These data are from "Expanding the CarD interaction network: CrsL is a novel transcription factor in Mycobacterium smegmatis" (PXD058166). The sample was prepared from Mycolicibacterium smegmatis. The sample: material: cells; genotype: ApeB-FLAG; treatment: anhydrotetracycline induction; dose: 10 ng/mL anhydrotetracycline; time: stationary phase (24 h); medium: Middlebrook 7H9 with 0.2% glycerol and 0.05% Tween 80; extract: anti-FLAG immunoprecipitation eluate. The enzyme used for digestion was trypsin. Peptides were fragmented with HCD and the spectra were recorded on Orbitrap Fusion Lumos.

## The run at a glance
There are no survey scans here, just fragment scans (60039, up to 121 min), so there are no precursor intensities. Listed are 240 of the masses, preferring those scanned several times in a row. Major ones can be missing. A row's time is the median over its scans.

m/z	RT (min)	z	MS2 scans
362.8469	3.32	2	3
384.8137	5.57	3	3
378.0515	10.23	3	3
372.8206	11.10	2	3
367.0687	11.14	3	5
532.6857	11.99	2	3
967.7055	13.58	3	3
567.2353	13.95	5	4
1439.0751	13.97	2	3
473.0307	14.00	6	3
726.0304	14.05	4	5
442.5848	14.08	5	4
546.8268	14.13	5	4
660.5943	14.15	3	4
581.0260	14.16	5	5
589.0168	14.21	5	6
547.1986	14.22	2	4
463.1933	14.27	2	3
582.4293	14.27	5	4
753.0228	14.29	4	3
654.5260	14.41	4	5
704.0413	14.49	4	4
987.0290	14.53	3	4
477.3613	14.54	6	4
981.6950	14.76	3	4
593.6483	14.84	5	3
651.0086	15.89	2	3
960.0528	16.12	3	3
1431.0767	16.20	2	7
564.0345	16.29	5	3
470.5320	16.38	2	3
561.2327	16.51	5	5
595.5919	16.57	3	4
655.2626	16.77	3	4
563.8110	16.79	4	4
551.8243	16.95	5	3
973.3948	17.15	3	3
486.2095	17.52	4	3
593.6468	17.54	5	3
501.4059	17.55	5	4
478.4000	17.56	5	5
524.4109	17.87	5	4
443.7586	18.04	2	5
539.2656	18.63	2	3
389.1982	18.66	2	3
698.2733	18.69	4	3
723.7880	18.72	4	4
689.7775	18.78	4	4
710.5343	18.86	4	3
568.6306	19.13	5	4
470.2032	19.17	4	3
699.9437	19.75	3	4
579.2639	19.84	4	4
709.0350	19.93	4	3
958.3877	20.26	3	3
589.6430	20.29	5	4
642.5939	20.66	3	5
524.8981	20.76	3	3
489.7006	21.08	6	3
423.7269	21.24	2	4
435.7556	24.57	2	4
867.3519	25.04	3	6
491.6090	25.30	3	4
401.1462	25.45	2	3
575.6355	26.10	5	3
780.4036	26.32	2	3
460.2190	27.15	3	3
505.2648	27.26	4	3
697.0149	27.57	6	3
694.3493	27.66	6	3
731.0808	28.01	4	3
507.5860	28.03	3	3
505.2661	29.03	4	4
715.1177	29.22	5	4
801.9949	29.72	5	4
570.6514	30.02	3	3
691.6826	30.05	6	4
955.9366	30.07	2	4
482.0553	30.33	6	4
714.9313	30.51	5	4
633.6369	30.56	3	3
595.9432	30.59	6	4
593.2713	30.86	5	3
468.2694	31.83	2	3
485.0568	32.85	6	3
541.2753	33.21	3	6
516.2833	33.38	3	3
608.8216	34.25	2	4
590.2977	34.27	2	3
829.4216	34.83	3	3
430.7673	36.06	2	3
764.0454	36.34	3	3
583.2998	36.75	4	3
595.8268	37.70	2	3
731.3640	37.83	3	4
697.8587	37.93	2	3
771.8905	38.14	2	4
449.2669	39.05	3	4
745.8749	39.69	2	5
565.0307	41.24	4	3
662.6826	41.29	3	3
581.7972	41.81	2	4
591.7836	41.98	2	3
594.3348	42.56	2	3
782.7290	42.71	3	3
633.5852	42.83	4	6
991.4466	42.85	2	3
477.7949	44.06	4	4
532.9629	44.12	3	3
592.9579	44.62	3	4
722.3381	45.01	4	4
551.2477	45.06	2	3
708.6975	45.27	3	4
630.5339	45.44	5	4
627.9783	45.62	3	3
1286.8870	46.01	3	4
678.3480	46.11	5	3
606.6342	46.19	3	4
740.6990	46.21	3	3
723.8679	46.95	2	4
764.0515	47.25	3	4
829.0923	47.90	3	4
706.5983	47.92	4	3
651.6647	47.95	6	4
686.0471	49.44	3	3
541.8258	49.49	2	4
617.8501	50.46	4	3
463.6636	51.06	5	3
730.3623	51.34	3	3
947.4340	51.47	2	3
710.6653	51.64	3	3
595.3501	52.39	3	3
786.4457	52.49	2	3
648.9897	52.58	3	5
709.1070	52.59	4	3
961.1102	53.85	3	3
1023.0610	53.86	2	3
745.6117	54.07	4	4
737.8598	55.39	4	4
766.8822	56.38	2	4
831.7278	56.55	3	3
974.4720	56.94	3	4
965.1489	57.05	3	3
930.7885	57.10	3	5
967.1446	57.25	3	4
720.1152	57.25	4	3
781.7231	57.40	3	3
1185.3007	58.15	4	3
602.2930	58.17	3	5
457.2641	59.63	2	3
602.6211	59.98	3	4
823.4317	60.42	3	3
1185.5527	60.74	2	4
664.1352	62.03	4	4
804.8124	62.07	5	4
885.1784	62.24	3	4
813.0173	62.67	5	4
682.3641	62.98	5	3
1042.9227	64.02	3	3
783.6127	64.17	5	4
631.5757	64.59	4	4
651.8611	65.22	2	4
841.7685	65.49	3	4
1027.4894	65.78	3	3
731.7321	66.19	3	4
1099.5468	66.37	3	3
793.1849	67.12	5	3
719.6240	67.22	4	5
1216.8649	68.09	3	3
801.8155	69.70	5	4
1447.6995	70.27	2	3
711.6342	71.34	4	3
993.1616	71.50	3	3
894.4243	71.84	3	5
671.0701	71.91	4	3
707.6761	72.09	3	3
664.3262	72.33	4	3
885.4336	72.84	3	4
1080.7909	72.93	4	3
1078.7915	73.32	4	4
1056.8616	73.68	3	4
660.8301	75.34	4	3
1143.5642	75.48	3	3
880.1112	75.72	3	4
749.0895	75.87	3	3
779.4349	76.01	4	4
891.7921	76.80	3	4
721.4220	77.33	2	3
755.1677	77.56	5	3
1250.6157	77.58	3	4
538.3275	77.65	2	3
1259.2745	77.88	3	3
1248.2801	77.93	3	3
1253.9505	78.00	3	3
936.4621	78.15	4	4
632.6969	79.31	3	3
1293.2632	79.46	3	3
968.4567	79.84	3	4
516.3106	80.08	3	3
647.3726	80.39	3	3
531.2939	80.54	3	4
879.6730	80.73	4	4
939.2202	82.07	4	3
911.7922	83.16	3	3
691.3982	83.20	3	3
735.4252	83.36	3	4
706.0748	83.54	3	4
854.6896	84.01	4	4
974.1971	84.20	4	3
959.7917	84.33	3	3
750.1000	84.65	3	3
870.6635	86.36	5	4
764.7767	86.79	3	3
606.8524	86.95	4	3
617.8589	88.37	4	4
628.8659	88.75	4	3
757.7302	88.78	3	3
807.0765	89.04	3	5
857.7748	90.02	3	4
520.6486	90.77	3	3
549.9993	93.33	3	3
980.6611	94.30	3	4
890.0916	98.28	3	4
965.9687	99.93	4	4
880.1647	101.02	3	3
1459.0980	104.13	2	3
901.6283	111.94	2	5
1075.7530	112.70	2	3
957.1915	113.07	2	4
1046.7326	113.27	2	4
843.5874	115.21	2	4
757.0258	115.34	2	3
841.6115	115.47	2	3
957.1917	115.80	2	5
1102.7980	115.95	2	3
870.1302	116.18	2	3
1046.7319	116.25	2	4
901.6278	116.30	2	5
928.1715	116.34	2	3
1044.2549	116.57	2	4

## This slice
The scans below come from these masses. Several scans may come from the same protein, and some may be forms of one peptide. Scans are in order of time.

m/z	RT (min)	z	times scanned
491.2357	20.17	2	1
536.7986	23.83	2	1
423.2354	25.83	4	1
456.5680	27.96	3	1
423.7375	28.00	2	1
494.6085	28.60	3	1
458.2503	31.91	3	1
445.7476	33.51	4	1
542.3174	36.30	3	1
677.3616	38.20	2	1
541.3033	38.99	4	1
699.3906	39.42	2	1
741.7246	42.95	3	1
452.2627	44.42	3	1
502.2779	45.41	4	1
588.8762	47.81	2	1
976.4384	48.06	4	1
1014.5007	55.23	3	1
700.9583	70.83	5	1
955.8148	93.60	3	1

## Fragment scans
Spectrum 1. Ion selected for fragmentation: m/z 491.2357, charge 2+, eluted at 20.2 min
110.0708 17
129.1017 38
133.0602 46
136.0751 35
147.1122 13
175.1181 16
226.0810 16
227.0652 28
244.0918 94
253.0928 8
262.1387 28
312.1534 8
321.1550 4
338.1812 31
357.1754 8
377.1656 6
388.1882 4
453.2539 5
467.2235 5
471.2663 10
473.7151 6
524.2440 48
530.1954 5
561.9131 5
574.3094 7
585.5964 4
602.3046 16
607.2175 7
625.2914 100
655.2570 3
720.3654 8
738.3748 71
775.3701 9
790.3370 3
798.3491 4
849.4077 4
Peak labels: 136.08: imm. Y, 175.12: y(1), 226.08: b(2)-18, 227.07: b(2)-17, 244.09: b(2), 321.16: y(2)-17, 338.18: y(2), 357.18: b(3), 467.22: y(3), 524.24: y(4), 625.29: y(5), 720.37: y(6)-18, 738.37: y(6), 849.41: y(7)-17
Hits: {"DQLTGEYR": "99%"}
From: Amino acid carrier protein (MSMEG_1052, A0QRB1)

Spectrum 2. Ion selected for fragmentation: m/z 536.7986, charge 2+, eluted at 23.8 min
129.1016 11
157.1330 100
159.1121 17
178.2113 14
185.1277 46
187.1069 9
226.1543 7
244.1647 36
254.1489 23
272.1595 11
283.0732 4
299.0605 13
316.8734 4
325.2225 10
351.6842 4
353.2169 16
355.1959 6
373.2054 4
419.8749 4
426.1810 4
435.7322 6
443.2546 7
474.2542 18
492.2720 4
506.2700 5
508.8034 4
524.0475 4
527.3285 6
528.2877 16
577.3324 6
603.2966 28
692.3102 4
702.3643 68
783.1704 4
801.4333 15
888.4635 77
Peak labels: 129.10: y(1)-18, 157.13: a(2), 159.11: internal SV-28, 185.13: b(2), 187.11: internal SV, 226.15: y(2)-18, 244.16: y(2), 254.15: b(3)-18, 272.16: b(3), 351.68: y(6)^2, 353.22: b(4)-18, 355.20: y(3)-18, 373.21: y(3), 435.73: y(8)-18^2, 474.25: y(4), 492.27: y(9)-18^2, 528.29: precursor-17^2, 603.30: y(5), 702.36: y(6), 801.43: y(7), 888.46: y(8)
Hits: {"ALSVVETEPK": "99%"}
From: Pre-mycofactocin glycosyltransferase (mftF, A0QSC1)

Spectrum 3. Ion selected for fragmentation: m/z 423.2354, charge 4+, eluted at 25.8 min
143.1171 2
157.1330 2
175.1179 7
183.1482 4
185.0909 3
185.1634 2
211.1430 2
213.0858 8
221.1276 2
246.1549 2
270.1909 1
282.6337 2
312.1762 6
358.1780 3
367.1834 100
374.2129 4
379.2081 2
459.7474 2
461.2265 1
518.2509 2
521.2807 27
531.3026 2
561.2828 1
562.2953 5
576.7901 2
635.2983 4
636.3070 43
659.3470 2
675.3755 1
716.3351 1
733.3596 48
Peak labels: 175.12: y(1), 270.19: b(2), 282.63: y(4)^2, 312.18: y(2), 459.75: y(8)^2, 562.30: b(4), 635.30: y(5), 659.35: b(5)
Hits: {"LRYEPIALVAHDHR": "90%"}
From: Pre-mycofactocin glycosyltransferase (mftF, A0QSC1)

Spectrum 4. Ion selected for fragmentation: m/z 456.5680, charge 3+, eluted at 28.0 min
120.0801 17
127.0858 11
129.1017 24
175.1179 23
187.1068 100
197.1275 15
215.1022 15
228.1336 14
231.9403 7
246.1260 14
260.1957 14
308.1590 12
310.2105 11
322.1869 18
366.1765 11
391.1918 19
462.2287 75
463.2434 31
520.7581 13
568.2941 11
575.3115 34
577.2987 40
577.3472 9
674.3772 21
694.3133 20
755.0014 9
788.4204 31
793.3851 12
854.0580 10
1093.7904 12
Peak labels: 175.12: y(1), 187.11: a(2), 215.10: b(2), 366.18: internal LDH, 391.19: y(3), 462.23: y(4), 463.24: y(8)^2, 520.76: y(9)^2, 568.29: y(10)-18^2, 575.31: y(5), 577.30: y(10)^2, 674.38: y(6), 694.31: b(6), 788.42: y(7), 793.39: b(7)
Hits: {"DVLDHNVIASER": "99%"}
From: Magnesium transport protein CorA (corA, A0R2B8)

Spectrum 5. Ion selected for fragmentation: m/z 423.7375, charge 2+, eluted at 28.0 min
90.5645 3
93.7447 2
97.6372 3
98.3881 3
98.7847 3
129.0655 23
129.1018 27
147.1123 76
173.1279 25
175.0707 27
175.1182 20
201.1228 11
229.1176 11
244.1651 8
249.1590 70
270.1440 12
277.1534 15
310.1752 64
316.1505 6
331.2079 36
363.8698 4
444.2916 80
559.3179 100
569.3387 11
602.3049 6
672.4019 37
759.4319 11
Peak labels: 173.13: internal SL-28, 175.07: b(2), 175.12: y(1), 201.12: internal SL, 229.12: internal LD, 270.14: b(3)-18, 316.15: internal SLD, 331.21: y(3), 444.29: y(4), 559.32: y(5), 672.40: y(6), 759.43: y(7)
Hits: {"SSLDLGVR": "99%"}
From: Pre-mycofactocin glycosyltransferase (mftF, A0QSC1)

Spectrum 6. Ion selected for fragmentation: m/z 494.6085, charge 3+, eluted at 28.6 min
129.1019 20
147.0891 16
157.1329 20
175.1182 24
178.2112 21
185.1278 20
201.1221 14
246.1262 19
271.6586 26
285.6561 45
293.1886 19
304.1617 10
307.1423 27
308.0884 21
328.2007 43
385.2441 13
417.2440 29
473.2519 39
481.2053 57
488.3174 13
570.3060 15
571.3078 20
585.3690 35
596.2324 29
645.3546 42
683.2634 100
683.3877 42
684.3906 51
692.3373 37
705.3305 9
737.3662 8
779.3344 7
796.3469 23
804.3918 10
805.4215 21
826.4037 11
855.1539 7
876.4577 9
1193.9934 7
Peak labels: 175.12: y(1), 293.19: y(5)^2, 488.32: y(4), 585.37: y(5), 826.40: b(8)
Hits: {"KAFYGTSAAPLTVR": "90%"}
From: Pre-mycofactocin glycosyltransferase (mftF, A0QSC1)
Likely interfering peptide: C(+57.02)LKAPILSDSSC(+57.02)K, 3+, precursor 493.58. Ions: 307.14: y(2), 473.25: b(4), 481.21: y(4), 570.31: b(5), 596.23: y(5), 683.26: y(6), 683.39: b(6), 796.35: y(7)

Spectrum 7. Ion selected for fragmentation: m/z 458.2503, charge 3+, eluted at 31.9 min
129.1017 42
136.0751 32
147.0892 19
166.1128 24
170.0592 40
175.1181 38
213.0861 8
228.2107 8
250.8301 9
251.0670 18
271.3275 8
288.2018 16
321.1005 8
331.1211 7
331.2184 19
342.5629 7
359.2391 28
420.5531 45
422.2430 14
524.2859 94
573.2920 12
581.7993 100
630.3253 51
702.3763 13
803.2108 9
Peak labels: 166.11: y(2)^2, 175.12: y(1), 213.09: internal PD, 331.22: y(2), 420.55: y(11)^3, 422.24: y(7)^2, 524.29: y(9)^2, 581.80: y(10)^2, 630.33: y(11)^2
Hits: {"LPDGFAVQVDRR": "99%"}
From: Pre-mycofactocin glycosyltransferase (mftF, A0QSC1)

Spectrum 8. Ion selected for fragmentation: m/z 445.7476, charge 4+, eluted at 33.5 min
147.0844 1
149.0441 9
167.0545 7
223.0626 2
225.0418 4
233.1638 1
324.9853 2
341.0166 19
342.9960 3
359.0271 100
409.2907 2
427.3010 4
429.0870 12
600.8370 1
Peak labels: 600.84: y(10)^2
Hits: {"LLTDHNDLISVEVRR": "40%", "something else": "60%"}
From: Magnesium transport protein CorA (corA, A0R2B8), if the peptide is right

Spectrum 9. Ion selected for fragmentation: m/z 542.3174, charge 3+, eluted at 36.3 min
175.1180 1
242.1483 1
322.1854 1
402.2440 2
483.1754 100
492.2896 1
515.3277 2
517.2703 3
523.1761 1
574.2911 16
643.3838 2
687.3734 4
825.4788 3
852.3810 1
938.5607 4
Peak labels: 175.12: y(1), 517.27: y(5), 574.29: y(6), 687.37: y(7), 825.48: b(9), 938.56: b(10)
Hits: {"VKVLGEGAALLGGSPTR": "90%"}
From: Pre-mycofactocin glycosyltransferase (mftF, A0QSC1)
Likely interfering peptide: GTRDFSSTMQLVAGR, 3+, precursor 542.61. Ions: 402.24: y(4), 515.33: y(5), 643.38: y(6), 852.38: b(8)

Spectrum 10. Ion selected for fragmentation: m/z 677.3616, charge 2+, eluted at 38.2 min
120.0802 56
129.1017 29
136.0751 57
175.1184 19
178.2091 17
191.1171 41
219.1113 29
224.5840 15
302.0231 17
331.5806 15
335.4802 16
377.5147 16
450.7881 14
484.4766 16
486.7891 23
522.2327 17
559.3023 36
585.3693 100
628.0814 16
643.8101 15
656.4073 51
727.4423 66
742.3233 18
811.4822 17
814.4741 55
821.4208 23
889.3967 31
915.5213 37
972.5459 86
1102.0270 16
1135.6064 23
Peak labels: 120.08: imm. F, 136.08: imm. Y, 175.12: y(1), 191.12: a(2), 219.11: b(2), 522.23: b(5)-18, 559.30: y(11)-18^2, 585.37: y(5), 656.41: y(6), 727.44: y(7), 814.47: y(8), 915.52: y(9), 972.55: y(10), 1135.61: y(11)
Hits: {"AFYGTSAAPLTVR": "99%"}
From: Pre-mycofactocin glycosyltransferase (mftF, A0QSC1)

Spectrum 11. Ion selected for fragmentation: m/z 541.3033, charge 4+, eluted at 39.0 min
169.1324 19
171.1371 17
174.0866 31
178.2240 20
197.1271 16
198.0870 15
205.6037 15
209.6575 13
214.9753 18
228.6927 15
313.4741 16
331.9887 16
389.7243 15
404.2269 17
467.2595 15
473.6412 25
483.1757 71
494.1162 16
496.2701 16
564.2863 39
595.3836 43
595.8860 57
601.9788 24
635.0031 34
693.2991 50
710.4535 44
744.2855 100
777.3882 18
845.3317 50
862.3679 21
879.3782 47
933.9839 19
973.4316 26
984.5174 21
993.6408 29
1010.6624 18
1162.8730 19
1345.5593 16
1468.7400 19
Peak labels: 169.13: internal PV-28, 197.13: internal PV, 473.64: y(13)^3, 564.29: b(16)^3, 595.38: y(11)^2, 595.89: y(11)^2 iso1, 601.98: b(17)^3, 635.00: b(18)^3, 710.45: y(6), 744.29: b(7), 777.39: b(15)^2, 845.33: b(8), 973.43: b(9), 993.64: y(9)
Hits: {"RGNADDDTKPVGLLTHIVLK": "90%"}
From: Pre-mycofactocin glycosyltransferase (mftF, A0QSC1)

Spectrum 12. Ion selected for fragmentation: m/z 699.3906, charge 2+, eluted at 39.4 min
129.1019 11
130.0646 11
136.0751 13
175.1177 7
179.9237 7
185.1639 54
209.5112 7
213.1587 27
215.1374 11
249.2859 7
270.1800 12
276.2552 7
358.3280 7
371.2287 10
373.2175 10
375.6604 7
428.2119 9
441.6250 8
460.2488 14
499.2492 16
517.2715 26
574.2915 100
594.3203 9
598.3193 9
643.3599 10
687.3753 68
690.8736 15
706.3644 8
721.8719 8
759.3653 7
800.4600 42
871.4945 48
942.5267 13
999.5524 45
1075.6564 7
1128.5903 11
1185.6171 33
Compared with scan 9, the neutral mass is about 227.16 Da lighter. The peaks in common include that scan's y(1), y(5), y(6) and y(7). Shifted by that mass: that scan's b(9) to 598.32 (b(7) here).
Peak labels: 175.12: y(1), 185.16: a(2), 213.16: b(2), 270.18: b(3), 373.22: y(3), 460.25: y(4), 517.27: y(5), 574.29: y(6), 598.32: b(7), 687.38: y(7), 690.87: precursor-17^2, 800.46: y(8), 871.49: y(9), 942.53: y(10), 999.55: y(11), 1128.59: y(12), 1185.62: y(13)
Hits: {"VLGEGAALLGGSPTR": "99%"}
From: Pre-mycofactocin glycosyltransferase (mftF, A0QSC1)

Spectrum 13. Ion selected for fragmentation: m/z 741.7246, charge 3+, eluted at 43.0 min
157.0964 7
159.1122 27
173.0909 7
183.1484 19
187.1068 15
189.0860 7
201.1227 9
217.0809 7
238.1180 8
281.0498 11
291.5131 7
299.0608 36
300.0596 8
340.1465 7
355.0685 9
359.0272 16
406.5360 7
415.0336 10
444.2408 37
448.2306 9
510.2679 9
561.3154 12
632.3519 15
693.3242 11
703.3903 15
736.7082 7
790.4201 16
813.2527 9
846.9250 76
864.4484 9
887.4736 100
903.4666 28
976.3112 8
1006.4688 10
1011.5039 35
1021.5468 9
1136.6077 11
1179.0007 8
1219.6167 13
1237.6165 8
Peak labels: 173.09: a(2), 444.24: y(8)^2, 448.23: y(3), 561.32: y(4), 632.35: y(5), 703.39: y(6), 790.42: y(7), 864.45: y(16)^2, 887.47: y(8), 1219.62: b(12)-18, 1237.62: b(12)
Hits: {"EAPVVPHGTVSYVPSAAIIC(+57.02)R": "90%"}
From: Pre-mycofactocin glycosyltransferase (mftF, A0QSC1)

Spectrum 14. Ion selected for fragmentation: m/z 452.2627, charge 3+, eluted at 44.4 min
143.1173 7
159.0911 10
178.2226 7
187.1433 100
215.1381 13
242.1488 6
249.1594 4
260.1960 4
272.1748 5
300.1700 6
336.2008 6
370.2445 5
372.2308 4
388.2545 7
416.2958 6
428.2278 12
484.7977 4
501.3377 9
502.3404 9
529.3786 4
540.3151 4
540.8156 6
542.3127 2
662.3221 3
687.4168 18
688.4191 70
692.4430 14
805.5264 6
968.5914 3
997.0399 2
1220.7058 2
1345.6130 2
Peak labels: 416.30: y(3), 484.80: y(7)^2, 529.38: y(4), 540.32: y(8)-18^2, 540.82: y(8)-18^2 iso1, 692.44: y(5), 805.53: y(6), 968.59: y(7)
Hits: {"SGIEYIYLLKR": "90%"}
From: Magnesium transport protein CorA (corA, A0R2B8)

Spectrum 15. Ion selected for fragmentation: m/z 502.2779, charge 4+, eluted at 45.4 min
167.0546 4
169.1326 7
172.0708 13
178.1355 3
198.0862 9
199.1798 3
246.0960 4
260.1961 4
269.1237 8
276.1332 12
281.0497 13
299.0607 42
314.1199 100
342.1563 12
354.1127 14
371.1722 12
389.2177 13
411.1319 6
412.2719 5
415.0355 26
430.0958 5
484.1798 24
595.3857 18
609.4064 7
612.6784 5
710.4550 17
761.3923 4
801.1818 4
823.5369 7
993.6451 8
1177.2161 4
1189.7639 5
Compared with scan 11, this peptide measures about 156.10 Da lighter. Recurring here: that scan's y(6), y(9) and y(11)^2.
Peak labels: 172.07: b(2), 260.20: y(2), 412.27: y(7)^2, 595.39: y(11)^2, 609.41: y(5), 710.46: y(6), 823.54: y(7), 993.65: y(9), 1189.76: y(11)
Hits: {"GNADDDTKPVGLLTHIVLK": "90%"}
From: Pre-mycofactocin glycosyltransferase (mftF, A0QSC1)

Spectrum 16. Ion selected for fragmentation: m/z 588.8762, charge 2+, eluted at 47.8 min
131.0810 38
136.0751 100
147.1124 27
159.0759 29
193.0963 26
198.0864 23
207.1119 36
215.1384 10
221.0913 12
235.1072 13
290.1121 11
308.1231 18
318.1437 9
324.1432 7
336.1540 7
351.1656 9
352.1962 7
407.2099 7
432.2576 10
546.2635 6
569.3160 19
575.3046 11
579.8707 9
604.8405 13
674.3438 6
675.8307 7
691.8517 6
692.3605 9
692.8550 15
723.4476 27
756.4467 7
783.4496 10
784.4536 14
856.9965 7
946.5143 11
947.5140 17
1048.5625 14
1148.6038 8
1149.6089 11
Peak labels: no assignments
Hits: not identified

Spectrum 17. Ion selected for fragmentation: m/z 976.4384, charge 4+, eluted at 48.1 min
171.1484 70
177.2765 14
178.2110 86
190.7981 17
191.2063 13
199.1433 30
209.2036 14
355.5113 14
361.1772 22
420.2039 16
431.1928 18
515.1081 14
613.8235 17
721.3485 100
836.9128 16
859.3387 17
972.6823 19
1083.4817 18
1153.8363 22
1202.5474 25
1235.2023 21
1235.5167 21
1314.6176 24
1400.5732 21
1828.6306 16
Peak labels: 171.15: a(2), 199.14: b(2), 361.18: y(7)^2, 420.20: y(4), 431.19: internal PGFE, 721.35: y(7), 1153.84: y(32)^3, 1235.20: y(34)^3, 1314.62: y(25)^2
Hits: {"VVDEDEDEDDIPKPDASRDTDAPDELDALPGFEGSK selected as M+1": "60%", "something else": "40%"}
From: NADH-ubiquinone/plastoquinone oxidoreductase chain 4l family protein (MSMEG_0847, A0QQR2), if the peptide is right

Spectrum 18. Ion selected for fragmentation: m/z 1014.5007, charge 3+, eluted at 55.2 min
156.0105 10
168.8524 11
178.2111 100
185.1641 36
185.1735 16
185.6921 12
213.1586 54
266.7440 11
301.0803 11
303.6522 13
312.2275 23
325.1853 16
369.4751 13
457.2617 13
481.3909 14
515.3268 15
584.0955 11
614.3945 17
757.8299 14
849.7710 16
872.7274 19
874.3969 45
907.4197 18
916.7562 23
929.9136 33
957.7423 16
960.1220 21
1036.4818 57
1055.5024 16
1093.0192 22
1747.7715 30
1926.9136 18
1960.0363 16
Peak labels: 185.16: a(2), 213.16: b(2), 312.23: b(3), 325.19: internal PVQ, 515.33: y(4), 614.39: y(5), 874.40: y(15)^2, 929.91: y(16)-17^2, 1036.48: y(18)^2, 1093.02: y(19)^2, 1747.77: y(15)
Hits: {"VIVVDDGSAIPVQPSDFSGMHC(+57.02)DVQVLR selected as M+1": "90%"}
From: Pre-mycofactocin glycosyltransferase (mftF, A0QSC1)

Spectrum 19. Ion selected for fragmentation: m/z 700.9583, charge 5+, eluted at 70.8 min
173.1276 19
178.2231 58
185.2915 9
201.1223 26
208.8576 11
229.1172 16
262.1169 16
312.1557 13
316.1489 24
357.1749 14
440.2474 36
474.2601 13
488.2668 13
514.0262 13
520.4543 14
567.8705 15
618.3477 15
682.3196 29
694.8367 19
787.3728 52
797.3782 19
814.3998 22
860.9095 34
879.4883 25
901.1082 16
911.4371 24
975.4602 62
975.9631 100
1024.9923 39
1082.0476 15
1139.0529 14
Peak labels: 173.13: internal LS-28, 201.12: internal LS, 229.12: internal ID, 262.12: internal FN, 312.16: internal DPV, 316.15: internal SLD, 357.17: b(4), 440.25: y(7)^2, 787.37: y(12)^2, 797.38: b(8)-17, 814.40: b(8), 860.91: y(13)^2, 879.49: y(7), 911.44: y(14)^2, 975.46: y(16)^2, 975.96: y(16)^2 iso1, 1024.99: y(17)^2, 1139.05: y(19)^2
Hits: {"AGIDPVFNPLSLDIVGATFWETYDPKGRHER": "90%"}
From: Amino acid carrier protein (MSMEG_1052, A0QRB1)

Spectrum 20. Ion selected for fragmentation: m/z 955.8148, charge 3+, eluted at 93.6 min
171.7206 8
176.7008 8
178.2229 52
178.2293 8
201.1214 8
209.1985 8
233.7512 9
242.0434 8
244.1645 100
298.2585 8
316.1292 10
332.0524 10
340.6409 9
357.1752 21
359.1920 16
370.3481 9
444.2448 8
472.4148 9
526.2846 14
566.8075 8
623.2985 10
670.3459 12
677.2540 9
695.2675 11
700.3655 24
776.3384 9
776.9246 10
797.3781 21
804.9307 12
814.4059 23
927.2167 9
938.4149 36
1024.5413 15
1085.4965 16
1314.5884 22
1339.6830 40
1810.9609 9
Peak labels: 201.12: internal LS, 244.16: y(2), 316.13: internal WE, 357.18: b(4), 359.19: y(3), 526.28: internal PLSLD, 623.30: y(5), 700.37: b(7), 797.38: b(8)-17, 814.41: b(8), 938.41: y(7), 1024.54: b(10), 1085.50: y(8), 1314.59: y(11), 1339.68: b(13)
Hits: {"AGIDPVFNPLSLDIVGATFWETYDPK": "90%"}
From: Amino acid carrier protein (MSMEG_1052, A0QRB1)

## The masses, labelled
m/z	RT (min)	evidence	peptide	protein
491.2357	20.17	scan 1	DQLTGEYR	Amino acid carrier protein (A0QRB1)
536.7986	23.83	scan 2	ALSVVETEPK	mftF
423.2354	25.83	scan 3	LRYEPIALVAHDHR	mftF
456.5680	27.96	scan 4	DVLDHNVIASER	corA
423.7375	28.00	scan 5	SSLDLGVR	mftF
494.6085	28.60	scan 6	KAFYGTSAAPLTVR	mftF
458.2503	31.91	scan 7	LPDGFAVQVDRR	mftF
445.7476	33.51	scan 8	LLTDHNDLISVEVRR (only a guess)	corA, if the peptide is right
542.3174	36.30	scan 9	VKVLGEGAALLGGSPTR	mftF
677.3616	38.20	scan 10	AFYGTSAAPLTVR	mftF
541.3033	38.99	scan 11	RGNADDDTKPVGLLTHIVLK	mftF
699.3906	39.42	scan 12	VLGEGAALLGGSPTR	mftF
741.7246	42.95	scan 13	EAPVVPHGTVSYVPSAAIIC(+57.02)R	mftF
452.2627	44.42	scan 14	SGIEYIYLLKR	corA
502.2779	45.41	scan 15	GNADDDTKPVGLLTHIVLK	mftF
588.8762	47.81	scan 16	no label	-
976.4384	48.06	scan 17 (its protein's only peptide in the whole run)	VVDEDEDEDDIPKPDASRDTDAPDELDALPGFEGSK selected as M+1 (uncertain)	NADH-ubiquinone/plastoquinone oxidoreductase chain 4l family protein (A0QQR2), if the peptide is right (rests on one peptide)
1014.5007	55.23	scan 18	VIVVDDGSAIPVQPSDFSGMHC(+57.02)DVQVLR selected as M+1	mftF
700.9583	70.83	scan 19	AGIDPVFNPLSLDIVGATFWETYDPKGRHER	Amino acid carrier protein (A0QRB1)
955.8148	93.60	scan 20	AGIDPVFNPLSLDIVGATFWETYDPK	Amino acid carrier protein (A0QRB1)

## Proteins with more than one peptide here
- Scans 1, 19 and 20: 3 peptides of Amino acid carrier protein (MSMEG_1052, A0QRB1). These scans cover residues 119-126 and 479-509 of its 514 residues.
- Scans 2, 3, 5, 6, 7, 9, 10, 11, 12, 13, 15 and 18: 12 peptides of Pre-mycofactocin glycosyltransferase (mftF, A0QSC1). These scans cover residues 6-34, 109-136, 210-238, 271-284, 294-307, 353-362 and 421-440 of its 470 residues.
- Scans 4 and 14: 2 peptides of Magnesium transport protein CorA (corA, A0R2B8). These scans cover residues 210-220 and 257-268 of its 355 residues. Scan 8 may belong here too.